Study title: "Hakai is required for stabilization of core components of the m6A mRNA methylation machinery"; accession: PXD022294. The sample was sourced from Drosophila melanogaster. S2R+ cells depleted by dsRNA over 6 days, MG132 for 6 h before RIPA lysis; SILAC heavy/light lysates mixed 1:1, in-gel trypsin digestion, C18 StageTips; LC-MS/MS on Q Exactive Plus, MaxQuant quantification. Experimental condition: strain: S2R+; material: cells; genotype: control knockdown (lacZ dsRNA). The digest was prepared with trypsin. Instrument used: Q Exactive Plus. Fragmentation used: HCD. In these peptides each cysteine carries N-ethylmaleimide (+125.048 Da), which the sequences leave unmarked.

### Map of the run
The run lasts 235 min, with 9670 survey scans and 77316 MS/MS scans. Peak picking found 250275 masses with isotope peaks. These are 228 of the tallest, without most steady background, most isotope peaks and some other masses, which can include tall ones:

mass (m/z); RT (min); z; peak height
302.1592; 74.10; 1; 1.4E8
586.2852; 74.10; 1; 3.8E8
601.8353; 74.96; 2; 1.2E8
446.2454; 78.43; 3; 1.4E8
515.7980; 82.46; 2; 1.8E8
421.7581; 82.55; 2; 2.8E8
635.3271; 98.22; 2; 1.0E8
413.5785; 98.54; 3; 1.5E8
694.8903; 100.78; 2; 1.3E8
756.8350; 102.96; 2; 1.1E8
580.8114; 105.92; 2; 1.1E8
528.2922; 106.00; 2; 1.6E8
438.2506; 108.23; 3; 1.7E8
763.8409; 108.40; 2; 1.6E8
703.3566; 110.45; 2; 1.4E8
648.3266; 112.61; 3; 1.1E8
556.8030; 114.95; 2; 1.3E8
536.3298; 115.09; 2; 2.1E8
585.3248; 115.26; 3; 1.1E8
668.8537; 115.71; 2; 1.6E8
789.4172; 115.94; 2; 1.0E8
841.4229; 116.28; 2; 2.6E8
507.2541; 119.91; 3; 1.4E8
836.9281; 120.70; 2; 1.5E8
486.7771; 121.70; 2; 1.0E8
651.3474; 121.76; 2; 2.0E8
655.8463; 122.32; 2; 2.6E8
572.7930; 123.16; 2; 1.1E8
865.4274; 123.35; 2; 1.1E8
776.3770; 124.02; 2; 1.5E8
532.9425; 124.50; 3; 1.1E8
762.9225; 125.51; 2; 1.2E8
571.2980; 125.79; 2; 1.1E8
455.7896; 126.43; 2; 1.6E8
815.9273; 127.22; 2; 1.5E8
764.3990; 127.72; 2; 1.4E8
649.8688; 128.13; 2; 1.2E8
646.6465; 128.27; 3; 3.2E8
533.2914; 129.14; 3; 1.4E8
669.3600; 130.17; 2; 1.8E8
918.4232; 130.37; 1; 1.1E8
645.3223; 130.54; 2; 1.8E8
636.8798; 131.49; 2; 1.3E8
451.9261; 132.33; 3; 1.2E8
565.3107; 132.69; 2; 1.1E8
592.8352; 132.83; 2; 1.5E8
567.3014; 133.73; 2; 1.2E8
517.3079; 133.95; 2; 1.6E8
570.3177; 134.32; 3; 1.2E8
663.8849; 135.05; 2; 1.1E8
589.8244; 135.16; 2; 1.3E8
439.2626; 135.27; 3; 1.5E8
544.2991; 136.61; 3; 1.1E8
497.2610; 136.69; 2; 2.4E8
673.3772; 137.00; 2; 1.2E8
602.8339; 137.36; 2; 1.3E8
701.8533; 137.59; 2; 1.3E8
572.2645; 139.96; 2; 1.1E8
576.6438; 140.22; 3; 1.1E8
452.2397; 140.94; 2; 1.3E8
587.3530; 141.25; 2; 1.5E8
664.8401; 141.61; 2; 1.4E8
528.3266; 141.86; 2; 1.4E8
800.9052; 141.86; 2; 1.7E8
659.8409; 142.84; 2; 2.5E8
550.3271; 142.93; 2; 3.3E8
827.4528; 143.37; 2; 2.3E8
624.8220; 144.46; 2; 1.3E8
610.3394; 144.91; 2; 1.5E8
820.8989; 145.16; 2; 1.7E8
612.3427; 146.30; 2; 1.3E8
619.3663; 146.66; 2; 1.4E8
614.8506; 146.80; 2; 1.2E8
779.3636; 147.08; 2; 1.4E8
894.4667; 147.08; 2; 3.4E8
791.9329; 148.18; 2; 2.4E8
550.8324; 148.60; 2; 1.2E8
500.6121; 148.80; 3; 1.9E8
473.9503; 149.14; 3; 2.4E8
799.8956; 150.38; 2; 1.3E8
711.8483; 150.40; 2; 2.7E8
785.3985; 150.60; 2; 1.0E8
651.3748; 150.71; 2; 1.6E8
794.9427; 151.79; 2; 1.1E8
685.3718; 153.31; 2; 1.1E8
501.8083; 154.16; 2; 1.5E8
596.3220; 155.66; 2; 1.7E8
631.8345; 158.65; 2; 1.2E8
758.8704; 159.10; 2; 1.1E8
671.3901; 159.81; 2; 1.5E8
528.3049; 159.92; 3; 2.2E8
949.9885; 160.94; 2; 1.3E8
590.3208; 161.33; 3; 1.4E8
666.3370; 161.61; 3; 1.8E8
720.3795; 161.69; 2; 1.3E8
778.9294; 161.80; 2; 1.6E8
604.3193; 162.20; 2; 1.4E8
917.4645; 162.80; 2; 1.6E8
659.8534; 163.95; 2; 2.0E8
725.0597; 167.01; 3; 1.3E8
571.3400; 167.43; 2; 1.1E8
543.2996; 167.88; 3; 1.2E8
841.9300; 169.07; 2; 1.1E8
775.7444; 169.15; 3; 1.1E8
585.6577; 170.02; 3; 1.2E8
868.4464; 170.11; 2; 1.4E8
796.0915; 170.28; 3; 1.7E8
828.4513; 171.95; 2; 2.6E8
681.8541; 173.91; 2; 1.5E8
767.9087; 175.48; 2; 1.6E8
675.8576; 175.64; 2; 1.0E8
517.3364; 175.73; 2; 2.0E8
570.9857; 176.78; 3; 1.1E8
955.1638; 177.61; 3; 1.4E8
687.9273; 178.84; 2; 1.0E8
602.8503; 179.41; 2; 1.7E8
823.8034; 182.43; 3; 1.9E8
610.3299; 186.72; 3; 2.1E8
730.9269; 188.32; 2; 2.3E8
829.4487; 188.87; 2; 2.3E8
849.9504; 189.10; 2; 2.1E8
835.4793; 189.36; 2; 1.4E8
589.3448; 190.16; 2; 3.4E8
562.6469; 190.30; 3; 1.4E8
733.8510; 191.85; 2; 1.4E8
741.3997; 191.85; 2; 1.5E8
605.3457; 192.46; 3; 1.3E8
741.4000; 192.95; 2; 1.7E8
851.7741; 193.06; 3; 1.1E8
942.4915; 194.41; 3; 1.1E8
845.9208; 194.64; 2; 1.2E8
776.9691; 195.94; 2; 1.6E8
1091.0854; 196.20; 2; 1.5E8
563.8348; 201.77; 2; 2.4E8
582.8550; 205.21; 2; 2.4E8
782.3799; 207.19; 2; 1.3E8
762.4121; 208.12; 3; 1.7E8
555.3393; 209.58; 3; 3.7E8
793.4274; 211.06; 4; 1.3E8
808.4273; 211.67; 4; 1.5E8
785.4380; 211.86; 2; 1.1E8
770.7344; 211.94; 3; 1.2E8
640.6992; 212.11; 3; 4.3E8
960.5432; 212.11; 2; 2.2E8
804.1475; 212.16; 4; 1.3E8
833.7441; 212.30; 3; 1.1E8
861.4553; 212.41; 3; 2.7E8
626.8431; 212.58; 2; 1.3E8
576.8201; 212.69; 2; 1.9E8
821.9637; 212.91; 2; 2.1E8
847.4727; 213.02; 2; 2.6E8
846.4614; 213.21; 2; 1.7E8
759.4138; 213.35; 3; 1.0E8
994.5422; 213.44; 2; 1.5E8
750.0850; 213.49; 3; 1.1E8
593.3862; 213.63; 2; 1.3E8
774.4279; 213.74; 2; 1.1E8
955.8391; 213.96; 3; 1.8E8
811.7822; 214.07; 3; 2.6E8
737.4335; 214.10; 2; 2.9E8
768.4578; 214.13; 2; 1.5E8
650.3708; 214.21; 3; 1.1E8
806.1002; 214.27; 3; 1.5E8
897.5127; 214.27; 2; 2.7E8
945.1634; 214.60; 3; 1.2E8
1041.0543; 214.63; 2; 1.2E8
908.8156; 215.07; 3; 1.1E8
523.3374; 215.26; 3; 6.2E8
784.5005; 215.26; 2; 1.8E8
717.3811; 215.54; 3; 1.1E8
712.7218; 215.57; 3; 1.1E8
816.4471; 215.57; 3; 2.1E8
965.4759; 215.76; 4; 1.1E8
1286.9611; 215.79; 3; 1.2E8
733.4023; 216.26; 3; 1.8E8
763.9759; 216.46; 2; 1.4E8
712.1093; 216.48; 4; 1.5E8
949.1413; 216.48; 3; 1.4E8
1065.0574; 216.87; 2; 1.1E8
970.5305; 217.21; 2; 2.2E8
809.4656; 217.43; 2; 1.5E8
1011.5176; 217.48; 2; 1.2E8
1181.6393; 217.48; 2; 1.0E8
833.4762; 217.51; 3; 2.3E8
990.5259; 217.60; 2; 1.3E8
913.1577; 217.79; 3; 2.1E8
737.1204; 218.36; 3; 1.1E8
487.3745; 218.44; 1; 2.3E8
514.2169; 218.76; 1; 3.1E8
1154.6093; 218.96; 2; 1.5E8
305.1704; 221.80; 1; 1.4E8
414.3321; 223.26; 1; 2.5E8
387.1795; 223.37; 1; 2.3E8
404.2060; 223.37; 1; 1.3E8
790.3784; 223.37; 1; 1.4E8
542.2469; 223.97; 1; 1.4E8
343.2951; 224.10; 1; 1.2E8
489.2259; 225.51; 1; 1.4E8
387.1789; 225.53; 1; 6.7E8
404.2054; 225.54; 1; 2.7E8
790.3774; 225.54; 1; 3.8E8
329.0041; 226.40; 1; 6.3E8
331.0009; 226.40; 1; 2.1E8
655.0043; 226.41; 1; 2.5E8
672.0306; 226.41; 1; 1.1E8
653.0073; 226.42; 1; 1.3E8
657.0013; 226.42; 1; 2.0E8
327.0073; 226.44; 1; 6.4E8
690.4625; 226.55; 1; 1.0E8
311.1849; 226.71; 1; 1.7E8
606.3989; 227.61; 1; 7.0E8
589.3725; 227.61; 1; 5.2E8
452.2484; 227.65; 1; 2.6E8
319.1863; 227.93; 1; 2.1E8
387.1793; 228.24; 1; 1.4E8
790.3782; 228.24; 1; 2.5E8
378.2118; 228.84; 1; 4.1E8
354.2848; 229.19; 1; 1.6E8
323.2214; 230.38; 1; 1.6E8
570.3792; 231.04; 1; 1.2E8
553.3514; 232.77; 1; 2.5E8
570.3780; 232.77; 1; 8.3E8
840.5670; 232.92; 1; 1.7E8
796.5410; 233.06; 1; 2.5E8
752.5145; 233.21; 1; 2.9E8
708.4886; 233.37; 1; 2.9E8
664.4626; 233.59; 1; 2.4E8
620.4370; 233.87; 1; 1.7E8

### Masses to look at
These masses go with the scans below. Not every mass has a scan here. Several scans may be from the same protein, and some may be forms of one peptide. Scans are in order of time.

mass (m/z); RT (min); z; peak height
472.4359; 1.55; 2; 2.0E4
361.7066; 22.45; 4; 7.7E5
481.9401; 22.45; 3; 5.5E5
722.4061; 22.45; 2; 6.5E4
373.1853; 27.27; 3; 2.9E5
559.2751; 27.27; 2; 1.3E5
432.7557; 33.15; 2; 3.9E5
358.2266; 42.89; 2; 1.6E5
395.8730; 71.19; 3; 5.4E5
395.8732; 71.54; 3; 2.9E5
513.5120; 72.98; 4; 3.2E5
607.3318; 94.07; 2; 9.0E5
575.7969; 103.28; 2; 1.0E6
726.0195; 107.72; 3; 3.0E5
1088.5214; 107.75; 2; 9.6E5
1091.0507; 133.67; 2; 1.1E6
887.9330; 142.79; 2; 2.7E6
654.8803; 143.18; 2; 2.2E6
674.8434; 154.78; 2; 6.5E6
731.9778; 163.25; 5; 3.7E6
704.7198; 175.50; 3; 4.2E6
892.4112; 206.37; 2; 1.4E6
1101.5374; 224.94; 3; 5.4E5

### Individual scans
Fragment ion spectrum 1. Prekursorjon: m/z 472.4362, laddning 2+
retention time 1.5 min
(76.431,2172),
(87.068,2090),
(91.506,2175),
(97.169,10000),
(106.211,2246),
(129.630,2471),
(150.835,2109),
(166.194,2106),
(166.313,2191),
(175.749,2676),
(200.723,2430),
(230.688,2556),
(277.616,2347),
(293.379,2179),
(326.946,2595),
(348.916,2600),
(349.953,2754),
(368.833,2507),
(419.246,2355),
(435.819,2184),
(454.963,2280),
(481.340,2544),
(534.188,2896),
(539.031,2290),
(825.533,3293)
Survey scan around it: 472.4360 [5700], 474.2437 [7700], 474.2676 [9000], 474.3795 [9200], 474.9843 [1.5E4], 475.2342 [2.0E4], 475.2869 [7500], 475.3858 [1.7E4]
Proposed sequence: no reliable match

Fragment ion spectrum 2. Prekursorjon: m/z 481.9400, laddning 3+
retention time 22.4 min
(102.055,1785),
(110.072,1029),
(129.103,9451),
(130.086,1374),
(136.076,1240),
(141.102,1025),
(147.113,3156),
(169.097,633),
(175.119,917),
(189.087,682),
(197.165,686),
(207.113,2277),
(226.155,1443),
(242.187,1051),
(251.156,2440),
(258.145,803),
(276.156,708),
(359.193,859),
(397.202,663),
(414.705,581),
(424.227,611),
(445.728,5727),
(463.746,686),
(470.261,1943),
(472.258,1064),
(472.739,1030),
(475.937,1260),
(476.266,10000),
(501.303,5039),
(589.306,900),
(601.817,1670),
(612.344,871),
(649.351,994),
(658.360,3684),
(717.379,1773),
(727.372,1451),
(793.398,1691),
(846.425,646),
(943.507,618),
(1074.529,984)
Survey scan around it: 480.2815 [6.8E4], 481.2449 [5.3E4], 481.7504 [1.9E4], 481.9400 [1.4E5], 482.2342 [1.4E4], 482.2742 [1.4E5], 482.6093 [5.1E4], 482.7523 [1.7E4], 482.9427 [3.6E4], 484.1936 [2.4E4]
Proposed sequence: KLSRIELEHYR
Confidence: 0.95
Next best: nothing close
Protein: FI16813p1 (CG34005-RB, H0RN72)
Fragment matches: 175.119 is y1 | 601.817 is y9 2+ | 658.360 is y10 2+ | 242.187 is b2 | 414.705 is y6-H2O 2+ | 649.351 is y10-H2O 2+ | 475.937 is precursor-H2O 3+ | 476.266 is precursor-NH3 3+ | 102.055 is imm E | 110.072 is imm H | 136.076 is imm Y

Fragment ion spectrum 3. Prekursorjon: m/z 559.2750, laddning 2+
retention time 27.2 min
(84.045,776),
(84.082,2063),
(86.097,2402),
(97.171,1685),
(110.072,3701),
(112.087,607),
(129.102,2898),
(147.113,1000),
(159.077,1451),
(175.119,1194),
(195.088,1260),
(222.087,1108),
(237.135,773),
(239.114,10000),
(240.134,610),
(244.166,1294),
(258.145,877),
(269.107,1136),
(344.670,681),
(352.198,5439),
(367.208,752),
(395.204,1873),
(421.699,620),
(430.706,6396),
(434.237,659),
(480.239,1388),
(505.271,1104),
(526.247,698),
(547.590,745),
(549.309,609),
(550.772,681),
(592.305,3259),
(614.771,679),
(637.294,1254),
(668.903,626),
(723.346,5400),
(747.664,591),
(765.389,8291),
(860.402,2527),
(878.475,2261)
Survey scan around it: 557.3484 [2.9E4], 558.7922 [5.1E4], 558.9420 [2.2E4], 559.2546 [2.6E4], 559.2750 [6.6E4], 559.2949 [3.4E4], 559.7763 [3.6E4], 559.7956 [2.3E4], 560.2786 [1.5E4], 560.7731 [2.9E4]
Proposed sequence: SAVHMSASTAR
Confidence: 0.99
Next best: nothing close
Protein: SD05384p (CG8060, Q95R60)
Fragment matches: 175.119 is y1 | 434.237 is y4 | 505.271 is y5 | 592.305 is y6 | 723.346 is y7 | 860.402 is y8 | 430.706 is y8 2+ | 480.239 is y9 2+ | 159.077 is b2 | 258.145 is b3 | 395.204 is b4 | 526.247 is b5 | 421.699 is y8-H2O 2+ | 240.134 is b3-H2O | 367.208 is a4 | 110.072 is imm H | 112.087 is imm R-NH3

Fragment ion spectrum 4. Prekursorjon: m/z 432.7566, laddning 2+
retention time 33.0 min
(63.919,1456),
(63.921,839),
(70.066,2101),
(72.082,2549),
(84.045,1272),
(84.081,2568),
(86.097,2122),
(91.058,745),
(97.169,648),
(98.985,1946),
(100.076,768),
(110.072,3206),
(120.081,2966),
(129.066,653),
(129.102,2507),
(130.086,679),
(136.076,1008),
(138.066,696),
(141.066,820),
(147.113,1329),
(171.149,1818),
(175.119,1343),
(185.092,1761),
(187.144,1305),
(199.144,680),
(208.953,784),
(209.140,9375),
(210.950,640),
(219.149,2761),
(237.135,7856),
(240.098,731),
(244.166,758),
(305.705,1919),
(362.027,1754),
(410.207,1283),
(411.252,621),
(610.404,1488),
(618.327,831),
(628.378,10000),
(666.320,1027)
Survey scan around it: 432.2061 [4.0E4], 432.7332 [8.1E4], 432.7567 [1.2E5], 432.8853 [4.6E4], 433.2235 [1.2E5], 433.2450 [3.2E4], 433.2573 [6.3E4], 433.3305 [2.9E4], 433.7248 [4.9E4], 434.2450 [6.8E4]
Proposed sequence: not identified

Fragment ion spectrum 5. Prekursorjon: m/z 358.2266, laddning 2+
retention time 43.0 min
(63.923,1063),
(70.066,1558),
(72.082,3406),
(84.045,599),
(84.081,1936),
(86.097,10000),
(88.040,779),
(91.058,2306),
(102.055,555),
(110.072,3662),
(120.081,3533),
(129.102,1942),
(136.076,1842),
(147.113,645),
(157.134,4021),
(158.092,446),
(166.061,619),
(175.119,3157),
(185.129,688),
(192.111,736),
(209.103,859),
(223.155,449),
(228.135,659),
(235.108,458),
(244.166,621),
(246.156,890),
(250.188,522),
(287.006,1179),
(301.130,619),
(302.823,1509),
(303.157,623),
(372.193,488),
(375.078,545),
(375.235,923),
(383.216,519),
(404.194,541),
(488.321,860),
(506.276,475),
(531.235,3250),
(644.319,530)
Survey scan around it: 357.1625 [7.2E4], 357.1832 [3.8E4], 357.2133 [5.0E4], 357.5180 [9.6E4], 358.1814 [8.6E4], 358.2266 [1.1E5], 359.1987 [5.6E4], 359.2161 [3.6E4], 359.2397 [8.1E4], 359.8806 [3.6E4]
Proposed sequence: not identified

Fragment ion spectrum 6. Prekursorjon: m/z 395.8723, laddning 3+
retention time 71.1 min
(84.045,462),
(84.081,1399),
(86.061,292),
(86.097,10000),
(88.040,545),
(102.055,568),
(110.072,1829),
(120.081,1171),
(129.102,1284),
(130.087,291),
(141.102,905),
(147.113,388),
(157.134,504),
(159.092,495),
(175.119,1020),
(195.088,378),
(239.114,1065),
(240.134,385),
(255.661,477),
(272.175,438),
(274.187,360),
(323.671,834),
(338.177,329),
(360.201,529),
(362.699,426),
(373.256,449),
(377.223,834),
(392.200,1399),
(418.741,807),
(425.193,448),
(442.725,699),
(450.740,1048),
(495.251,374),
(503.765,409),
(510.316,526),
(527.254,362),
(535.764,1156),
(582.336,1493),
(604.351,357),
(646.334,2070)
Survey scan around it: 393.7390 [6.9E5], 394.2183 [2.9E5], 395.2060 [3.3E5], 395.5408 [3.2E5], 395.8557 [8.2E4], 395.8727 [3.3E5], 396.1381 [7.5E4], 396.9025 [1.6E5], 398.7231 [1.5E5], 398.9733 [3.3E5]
Proposed sequence: DGLM[Oxidation]GSVHVVR
Confidence: 0.99
Next best: nothing close
Protein: BRCT-domain protein MUS101 (mus101, Q9GTU6)
Fragment matches: 175.119 is y1 | 274.187 is y2 | 373.256 is y3 | 510.316 is y4 | 255.661 is y4 2+ | 377.223 is y7 2+ | 450.740 is y8 2+ | 418.741 is y8-CH4SO 2+ | 88.040 is a1 | 86.097 is imm L/I | 110.072 is imm H

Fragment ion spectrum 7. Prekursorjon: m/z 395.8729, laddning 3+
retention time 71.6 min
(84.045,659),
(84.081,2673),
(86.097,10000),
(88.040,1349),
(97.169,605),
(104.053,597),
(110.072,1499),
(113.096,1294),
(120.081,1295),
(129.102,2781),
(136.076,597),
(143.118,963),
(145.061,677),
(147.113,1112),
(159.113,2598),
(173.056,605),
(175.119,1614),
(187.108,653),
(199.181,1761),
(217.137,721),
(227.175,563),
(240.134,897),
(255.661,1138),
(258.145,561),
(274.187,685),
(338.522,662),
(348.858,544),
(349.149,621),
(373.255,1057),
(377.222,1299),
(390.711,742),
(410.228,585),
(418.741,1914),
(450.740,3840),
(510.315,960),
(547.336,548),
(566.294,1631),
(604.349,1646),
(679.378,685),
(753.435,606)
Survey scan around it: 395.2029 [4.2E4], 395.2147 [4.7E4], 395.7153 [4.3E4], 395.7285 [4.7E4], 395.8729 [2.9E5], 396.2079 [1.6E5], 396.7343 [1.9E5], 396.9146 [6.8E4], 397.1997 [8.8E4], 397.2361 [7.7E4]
The same precursor as scan 6 and at about the same time. Recurring here: that scan's y1, y2, y3, y4, y4 2+, y7 2+ and y8 2+.
Proposed sequence: DGLM[Oxidation]GSVHVVR
Confidence: 0.99
Next best: nothing close
Protein: BRCT-domain protein MUS101 (mus101, Q9GTU6)
Fragment matches: 175.119 is y1 | 274.187 is y2 | 373.255 is y3 | 510.315 is y4 | 255.661 is y4 2+ | 753.435 is y7 | 377.222 is y7 2+ | 450.740 is y8 2+ | 338.522 is y9 3+ | 173.056 is b2 | 418.741 is y8-CH4SO 2+ | 88.040 is a1 | 145.061 is a2 | 258.145 is a3 | 159.113 is int(SV-CO) | 187.108 is int(SV) | 86.097 is imm L/I | 104.053 is imm M | 110.072 is imm H

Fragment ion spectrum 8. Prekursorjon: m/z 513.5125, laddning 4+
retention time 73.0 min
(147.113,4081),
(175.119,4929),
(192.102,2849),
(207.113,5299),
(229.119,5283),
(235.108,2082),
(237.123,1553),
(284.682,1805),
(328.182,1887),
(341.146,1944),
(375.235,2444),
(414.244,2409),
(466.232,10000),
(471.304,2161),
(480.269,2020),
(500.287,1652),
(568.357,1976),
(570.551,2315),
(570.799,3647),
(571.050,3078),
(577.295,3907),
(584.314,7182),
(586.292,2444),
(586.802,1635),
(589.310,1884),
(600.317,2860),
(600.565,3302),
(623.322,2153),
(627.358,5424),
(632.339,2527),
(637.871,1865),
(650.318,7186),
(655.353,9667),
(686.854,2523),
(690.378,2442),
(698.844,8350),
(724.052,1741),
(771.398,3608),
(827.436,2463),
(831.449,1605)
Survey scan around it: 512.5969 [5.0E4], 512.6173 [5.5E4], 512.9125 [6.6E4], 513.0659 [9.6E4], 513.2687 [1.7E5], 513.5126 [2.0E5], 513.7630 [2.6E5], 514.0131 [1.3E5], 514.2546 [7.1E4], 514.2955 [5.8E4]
Proposed sequence: TTRPGAAPGADQTHLSDLSR
Confidence: 0.90
Next best: nothing close
Protein: BRCT-domain protein MUS101 (mus101, Q9GTU6)
Fragment matches: 175.119 is y1 | 375.235 is y3 | 577.295 is y5 | 690.378 is y6 | 827.436 is y7 | 586.292 is y10 2+ | 650.318 is y12 2+ | 698.844 is y13 2+ | 466.232 is y13 3+ | 584.314 is b6 | 655.353 is b7 | 328.182 is b7 2+ | 237.123 is y4-NH3 2+ | 627.358 is a7 | 229.119 is int(DL) | 341.146 is int(PGAD)

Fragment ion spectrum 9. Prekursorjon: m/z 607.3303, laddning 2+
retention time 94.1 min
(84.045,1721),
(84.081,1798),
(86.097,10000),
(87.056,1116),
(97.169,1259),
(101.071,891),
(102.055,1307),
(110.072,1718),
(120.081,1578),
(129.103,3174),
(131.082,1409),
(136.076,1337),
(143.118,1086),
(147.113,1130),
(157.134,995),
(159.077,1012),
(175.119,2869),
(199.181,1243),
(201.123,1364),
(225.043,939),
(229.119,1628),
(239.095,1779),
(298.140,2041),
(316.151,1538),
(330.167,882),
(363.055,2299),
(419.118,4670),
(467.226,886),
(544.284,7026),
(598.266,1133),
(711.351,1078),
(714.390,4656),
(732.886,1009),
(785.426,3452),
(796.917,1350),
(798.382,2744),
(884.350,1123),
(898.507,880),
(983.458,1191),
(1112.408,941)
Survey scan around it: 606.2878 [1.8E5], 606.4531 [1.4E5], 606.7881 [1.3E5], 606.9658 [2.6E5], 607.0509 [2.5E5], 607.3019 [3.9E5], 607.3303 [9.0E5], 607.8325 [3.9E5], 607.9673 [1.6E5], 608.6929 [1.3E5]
Proposed sequence: VSELAGIPGGSAR
Confidence: 0.90
Next best: nothing close
Protein: BRCT-domain protein MUS101 (mus101, Q9GTU6)
Fragment matches: 175.119 is y1 | 544.284 is y6 | 714.390 is y8 | 785.426 is y9 | 898.507 is y10 | 316.151 is b3 | 298.140 is b3-H2O | 131.082 is int(SA-CO) | 159.077 is int(SA) | 330.167 is int(SEL) | 84.045 is imm E-H2O | 86.097 is imm L/I | 102.055 is imm E
Probably co-isolated: LDNASLMYER (2+, m/z 606.29): 229.119 is b2 | 467.226 is y3 | 598.266 is y4 | 711.351 is y5 | 798.382 is y6 | 983.458 is y8

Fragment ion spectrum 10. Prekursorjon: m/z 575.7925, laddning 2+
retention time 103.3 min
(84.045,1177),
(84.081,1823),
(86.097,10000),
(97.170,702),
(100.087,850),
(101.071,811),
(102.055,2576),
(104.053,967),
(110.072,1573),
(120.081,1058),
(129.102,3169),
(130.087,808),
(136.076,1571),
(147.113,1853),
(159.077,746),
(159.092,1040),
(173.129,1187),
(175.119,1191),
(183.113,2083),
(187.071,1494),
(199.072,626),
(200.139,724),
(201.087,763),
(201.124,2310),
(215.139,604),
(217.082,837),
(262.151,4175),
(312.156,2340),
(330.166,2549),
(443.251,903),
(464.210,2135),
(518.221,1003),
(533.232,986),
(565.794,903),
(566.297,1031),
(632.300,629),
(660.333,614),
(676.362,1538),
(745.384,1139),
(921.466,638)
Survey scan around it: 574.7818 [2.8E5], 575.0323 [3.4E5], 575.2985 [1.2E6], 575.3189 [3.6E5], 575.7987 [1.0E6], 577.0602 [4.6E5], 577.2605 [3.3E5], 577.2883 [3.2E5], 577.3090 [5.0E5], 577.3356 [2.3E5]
Proposed sequence: DAAEQLTQFK
Confidence: 0.60
Next best: nothing close
Protein: SD05384p (CG8060, Q95R60), if the peptide is right
Fragment matches: 147.113 is y1 | 187.071 is b2 | 129.102 is y1-H2O | 130.087 is y1-NH3 | 159.077 is a2 | 84.045 is imm E-H2O | 84.081 is imm K-NH3 | 86.097 is imm L/I | 101.071 is imm Q | 102.055 is imm E | 120.081 is imm F

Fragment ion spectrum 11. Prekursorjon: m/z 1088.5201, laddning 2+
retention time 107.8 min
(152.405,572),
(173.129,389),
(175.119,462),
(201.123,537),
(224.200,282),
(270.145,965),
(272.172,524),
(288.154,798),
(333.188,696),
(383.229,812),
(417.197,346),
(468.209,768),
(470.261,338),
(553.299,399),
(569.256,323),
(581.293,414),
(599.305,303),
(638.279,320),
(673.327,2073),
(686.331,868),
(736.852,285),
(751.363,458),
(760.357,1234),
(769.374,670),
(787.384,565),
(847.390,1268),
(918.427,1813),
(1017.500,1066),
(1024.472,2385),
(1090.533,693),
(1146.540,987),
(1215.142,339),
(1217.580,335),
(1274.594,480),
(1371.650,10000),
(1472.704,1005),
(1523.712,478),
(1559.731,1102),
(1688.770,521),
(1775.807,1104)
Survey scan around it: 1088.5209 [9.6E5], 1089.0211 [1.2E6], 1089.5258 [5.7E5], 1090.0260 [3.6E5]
Proposed sequence: SLSISESTPGAEVASSPQDSAR
Confidence: 0.99
Next best: nothing close
Protein: SD05384p (CG8060, Q95R60)
Fragment matches: 175.119 is y1 | 333.188 is y3 | 673.327 is y6 | 760.357 is y7 | 847.390 is y8 | 918.427 is y9 | 1017.500 is y10 | 1146.540 is y11 | 1217.580 is y12 | 1274.594 is y13 | 1371.650 is y14 | 686.331 is y14 2+ | 1472.704 is y15 | 736.852 is y15 2+ | 1559.731 is y16 | 1688.770 is y17 | 1775.807 is y18 | 201.123 is b2 | 288.154 is b3 | 270.145 is b3-H2O | 383.229 is b4-H2O | 470.261 is b5-H2O | 599.305 is b6-H2O | 787.384 is b8-H2O | 173.129 is a2 | 417.197 is int(SISE)

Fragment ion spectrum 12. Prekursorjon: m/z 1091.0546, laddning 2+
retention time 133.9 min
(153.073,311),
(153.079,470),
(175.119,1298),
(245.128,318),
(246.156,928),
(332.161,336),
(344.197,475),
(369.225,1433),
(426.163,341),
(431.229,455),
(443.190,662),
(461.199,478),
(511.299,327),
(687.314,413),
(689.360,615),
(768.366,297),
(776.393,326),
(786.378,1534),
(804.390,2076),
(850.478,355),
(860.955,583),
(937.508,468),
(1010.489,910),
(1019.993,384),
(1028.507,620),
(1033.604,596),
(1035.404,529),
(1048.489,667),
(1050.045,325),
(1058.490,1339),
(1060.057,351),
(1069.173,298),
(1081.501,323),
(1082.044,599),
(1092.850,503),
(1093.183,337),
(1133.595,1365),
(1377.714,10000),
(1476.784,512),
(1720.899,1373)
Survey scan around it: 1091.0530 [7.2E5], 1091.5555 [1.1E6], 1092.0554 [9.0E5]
Proposed sequence: SGTQSPFVPNTQSPIEAAPPR
Confidence: 0.90
Next best: nothing close
Protein: BRCT-domain protein MUS101 (mus101, Q9GTU6)
Fragment matches: 175.119 is y1 | 369.225 is y3 | 511.299 is y5 | 850.478 is y8 | 937.508 is y9 | 1377.714 is y13 | 689.360 is y13 2+ | 1476.784 is y14 | 1720.899 is y16 | 860.955 is y16 2+ | 461.199 is b5 | 804.390 is b8 | 443.190 is b5-H2O | 687.314 is b7-H2O | 786.378 is b8-H2O | 776.393 is a8 | 1082.044 is precursor-H2O 2+ | 245.128 is int(PF) | 332.161 is int(SPF) | 344.197 is int(PFV) | 431.229 is int(SPFV)

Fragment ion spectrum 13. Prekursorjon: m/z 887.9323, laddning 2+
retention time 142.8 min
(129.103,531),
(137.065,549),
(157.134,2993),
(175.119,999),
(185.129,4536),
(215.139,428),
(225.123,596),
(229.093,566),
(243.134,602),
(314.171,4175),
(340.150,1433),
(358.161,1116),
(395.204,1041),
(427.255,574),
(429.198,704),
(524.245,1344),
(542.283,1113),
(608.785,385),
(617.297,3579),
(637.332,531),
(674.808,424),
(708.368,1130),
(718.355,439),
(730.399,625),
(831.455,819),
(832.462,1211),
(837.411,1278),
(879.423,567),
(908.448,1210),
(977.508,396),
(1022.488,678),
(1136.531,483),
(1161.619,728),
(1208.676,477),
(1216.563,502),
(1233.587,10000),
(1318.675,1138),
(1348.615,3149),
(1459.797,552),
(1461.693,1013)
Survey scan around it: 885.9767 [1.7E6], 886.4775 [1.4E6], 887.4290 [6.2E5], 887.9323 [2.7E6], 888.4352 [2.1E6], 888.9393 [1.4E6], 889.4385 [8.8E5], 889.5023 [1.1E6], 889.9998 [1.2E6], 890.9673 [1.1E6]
Proposed sequence: ALELDPNNAEAIEGYR
Confidence: 0.99
Next best: nothing close
Protein: Stress-induced-phosphoprotein 1 (Stip1, Q9VPN5)
Fragment matches: 175.119 is y1 | 395.204 is y3 | 524.245 is y4 | 637.332 is y5 | 708.368 is y6 | 837.411 is y7 | 908.448 is y8 | 1022.488 is y9 | 1136.531 is y10 | 1233.587 is y11 | 617.297 is y11 2+ | 1348.615 is y12 | 674.808 is y12 2+ | 1461.693 is y13 | 185.129 is b2 | 314.171 is b3 | 427.255 is b4 | 542.283 is b5 | 1216.563 is y11-NH3 | 608.785 is y11-NH3 2+ | 157.134 is a2 | 879.423 is precursor-NH3 2+ | 215.139 is int(LE-CO) | 225.123 is int(LE-H2O) | 229.093 is int(NN) | 243.134 is int(LE) | 340.150 is int(ELD-H2O) | 358.161 is int(ELD)

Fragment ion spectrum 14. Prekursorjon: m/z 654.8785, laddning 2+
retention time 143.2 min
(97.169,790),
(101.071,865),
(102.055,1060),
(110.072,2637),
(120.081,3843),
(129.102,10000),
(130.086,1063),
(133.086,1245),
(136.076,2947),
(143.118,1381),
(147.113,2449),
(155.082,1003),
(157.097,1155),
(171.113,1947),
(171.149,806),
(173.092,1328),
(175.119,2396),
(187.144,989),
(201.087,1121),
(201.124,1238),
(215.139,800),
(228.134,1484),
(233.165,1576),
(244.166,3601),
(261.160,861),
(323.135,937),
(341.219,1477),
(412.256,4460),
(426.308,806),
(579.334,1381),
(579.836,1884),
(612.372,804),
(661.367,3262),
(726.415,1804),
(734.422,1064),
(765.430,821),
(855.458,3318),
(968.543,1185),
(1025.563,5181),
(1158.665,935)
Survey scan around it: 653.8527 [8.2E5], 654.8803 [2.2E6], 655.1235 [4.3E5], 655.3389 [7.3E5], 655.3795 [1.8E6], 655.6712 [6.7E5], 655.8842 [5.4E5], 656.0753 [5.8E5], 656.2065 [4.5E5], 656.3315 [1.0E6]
Proposed sequence: LGIGLENSLPAPK
Confidence: 0.99
Next best: nothing close
Protein: SD05384p (CG8060, Q95R60)
Fragment matches: 147.113 is y1 | 244.166 is y2 | 412.256 is y4 | 612.372 is y6 | 726.415 is y7 | 855.458 is y8 | 968.543 is y9 | 1025.563 is y10 | 171.113 is b2 | 341.219 is b4 | 129.102 is y1-H2O | 130.086 is y1-NH3 | 143.118 is a2 | 228.134 is int(GIG) | 102.055 is imm E

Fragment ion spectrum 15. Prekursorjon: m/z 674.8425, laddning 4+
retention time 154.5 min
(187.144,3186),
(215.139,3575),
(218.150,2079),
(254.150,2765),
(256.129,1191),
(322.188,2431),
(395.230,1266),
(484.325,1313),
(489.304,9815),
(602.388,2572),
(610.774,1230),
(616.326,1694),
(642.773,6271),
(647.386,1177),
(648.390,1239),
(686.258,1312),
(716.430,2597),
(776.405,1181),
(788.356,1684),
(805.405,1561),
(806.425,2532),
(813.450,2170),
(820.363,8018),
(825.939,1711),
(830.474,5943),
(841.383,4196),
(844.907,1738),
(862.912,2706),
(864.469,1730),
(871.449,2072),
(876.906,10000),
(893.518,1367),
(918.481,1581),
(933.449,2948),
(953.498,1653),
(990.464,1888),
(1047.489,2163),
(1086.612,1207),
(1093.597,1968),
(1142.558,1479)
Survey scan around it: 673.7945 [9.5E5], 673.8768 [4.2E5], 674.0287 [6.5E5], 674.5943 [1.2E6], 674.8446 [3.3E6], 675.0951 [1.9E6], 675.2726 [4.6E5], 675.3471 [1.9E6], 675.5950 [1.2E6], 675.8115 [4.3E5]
Proposed sequence: no reliable match

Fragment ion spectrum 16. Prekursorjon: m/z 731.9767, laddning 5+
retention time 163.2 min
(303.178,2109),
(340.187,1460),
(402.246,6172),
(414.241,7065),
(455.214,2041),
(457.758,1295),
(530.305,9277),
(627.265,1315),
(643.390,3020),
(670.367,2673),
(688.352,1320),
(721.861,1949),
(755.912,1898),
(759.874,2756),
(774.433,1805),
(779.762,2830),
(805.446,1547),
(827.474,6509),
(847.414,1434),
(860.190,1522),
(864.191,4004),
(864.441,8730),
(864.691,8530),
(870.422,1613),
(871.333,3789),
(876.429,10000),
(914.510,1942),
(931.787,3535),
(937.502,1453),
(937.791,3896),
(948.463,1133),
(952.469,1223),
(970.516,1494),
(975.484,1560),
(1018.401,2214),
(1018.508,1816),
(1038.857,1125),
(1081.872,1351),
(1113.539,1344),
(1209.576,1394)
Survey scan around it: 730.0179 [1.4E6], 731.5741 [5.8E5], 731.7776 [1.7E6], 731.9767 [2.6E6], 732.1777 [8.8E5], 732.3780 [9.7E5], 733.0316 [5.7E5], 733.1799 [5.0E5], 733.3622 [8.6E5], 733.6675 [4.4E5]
Proposed sequence: unknown

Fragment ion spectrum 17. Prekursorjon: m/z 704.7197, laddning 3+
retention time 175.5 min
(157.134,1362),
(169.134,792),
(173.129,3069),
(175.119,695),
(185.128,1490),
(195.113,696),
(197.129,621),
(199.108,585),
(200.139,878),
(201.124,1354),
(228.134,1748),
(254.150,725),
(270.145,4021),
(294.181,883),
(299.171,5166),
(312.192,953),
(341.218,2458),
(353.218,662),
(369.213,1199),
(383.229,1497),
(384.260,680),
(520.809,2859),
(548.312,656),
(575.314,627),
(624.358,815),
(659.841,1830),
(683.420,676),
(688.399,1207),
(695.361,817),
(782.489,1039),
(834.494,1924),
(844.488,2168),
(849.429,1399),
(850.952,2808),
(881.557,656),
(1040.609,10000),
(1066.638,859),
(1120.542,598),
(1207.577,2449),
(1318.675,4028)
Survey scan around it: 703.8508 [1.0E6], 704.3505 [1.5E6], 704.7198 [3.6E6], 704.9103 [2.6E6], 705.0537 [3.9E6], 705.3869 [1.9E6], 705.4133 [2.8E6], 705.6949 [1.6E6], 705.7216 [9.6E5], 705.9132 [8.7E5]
Proposed sequence: AINLPTLAPEEEPIAAAVHR
Confidence: 0.90
Next best: nothing close
Protein: BRCT-domain protein MUS101 (mus101, Q9GTU6)
Fragment matches: 175.119 is y1 | 624.358 is y6 | 834.494 is y8 | 1318.675 is y12 | 659.841 is y12 2+ | 695.361 is y13 2+ | 850.952 is y16 2+ | 185.128 is b2 | 299.171 is b3 | 157.134 is a2 | 294.181 is int(LPT-H2O) | 312.192 is int(LPT) | 341.218 is int(INL) | 353.218 is int(PIAA) | 383.229 is int(PTLA)

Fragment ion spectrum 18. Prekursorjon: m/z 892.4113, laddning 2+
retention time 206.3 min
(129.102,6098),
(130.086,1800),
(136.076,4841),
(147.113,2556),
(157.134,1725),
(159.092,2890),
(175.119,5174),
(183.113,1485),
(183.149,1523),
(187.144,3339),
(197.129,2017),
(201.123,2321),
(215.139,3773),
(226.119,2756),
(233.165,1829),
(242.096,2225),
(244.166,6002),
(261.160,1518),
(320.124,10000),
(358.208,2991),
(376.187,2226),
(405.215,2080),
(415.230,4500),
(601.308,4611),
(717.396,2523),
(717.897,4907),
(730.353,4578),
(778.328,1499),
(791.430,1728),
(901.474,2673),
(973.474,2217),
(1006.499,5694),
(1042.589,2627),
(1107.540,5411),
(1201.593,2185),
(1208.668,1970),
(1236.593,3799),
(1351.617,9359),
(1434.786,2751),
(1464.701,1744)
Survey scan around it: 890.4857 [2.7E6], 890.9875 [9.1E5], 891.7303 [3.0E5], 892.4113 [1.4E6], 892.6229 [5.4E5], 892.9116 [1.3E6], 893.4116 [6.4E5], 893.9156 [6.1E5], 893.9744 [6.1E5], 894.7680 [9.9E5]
Proposed sequence: GDFLDETLYEWGNPK
Confidence: 0.99
Next best: nothing close
Protein: BRCT-domain protein MUS101 (mus101, Q9GTU6)
Fragment matches: 147.113 is y1 | 244.166 is y2 | 358.208 is y3 | 415.230 is y4 | 601.308 is y5 | 730.353 is y6 | 1006.499 is y8 | 1107.540 is y9 | 1236.593 is y10 | 1351.617 is y11 | 1464.701 is y12 | 320.124 is b3 | 778.328 is b7 | 129.102 is y1-H2O | 130.086 is y1-NH3 | 187.144 is int(TL-CO) | 197.129 is int(TL-H2O) | 215.139 is int(TL) | 233.165 is int(FL-CO) | 261.160 is int(FL) | 376.187 is int(DFL) | 136.076 is imm Y | 159.092 is imm W

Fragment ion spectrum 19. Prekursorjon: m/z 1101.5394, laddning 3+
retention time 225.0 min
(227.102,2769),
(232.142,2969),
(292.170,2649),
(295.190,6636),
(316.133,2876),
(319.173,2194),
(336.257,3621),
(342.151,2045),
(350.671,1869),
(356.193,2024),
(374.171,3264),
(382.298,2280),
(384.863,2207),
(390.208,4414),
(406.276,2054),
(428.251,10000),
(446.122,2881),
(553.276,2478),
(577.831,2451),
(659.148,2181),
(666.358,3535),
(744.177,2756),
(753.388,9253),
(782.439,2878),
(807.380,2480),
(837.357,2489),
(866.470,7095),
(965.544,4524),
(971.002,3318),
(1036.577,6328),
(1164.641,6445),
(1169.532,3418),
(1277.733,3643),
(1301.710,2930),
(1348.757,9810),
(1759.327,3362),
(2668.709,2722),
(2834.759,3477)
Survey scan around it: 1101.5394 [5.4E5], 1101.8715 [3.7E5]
Proposed sequence: no peptide assigned

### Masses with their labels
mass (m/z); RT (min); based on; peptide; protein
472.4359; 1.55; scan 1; no label; -
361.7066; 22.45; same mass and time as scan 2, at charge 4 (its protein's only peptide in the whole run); KLSRIELEHYR; FI16813p1 (H0RN72) (rests on one peptide)
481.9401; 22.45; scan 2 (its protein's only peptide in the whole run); KLSRIELEHYR; FI16813p1 (H0RN72) (rests on one peptide)
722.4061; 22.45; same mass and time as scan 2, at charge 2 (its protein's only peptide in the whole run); KLSRIELEHYR; FI16813p1 (H0RN72) (rests on one peptide)
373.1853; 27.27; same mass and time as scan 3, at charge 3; SAVHMSASTAR; SD05384p (Q95R60)
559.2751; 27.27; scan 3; SAVHMSASTAR; SD05384p (Q95R60)
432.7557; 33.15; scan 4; no label; -
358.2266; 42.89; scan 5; no label; -
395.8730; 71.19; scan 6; DGLM[Oxidation]GSVHVVR; mus101
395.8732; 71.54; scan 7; DGLM[Oxidation]GSVHVVR; mus101
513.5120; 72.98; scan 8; TTRPGAAPGADQTHLSDLSR; mus101
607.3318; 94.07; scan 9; VSELAGIPGGSAR; mus101
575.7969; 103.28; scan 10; DAAEQLTQFK (uncertain); SD05384p (Q95R60), if the peptide is right
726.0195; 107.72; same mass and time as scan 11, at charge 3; SLSISESTPGAEVASSPQDSAR; SD05384p (Q95R60)
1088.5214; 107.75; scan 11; SLSISESTPGAEVASSPQDSAR; SD05384p (Q95R60)
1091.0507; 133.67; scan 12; SGTQSPFVPNTQSPIEAAPPR; mus101
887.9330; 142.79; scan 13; ALELDPNNAEAIEGYR; Stip1
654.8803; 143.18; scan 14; LGIGLENSLPAPK; SD05384p (Q95R60)
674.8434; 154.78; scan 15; no label; -
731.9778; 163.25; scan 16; no label; -
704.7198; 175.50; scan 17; AINLPTLAPEEEPIAAAVHR; mus101
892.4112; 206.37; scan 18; GDFLDETLYEWGNPK; mus101
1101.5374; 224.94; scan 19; no label; -

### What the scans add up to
- Scans 3, 11 and 14: 3 peptides of SD05384p (CG8060, Q95R60). These scans cover residues 59-69, 213-225 and 931-952 of its 1189 residues. Scan 10 may belong here too.
- Scans 6, 7, 8, 9, 12, 17 and 18: 6 peptides of BRCT-domain protein MUS101 (mus101, Q9GTU6). These scans cover residues 316-335, 454-464, 861-873, 1068-1088 and 1283-1317 of its 1425 residues.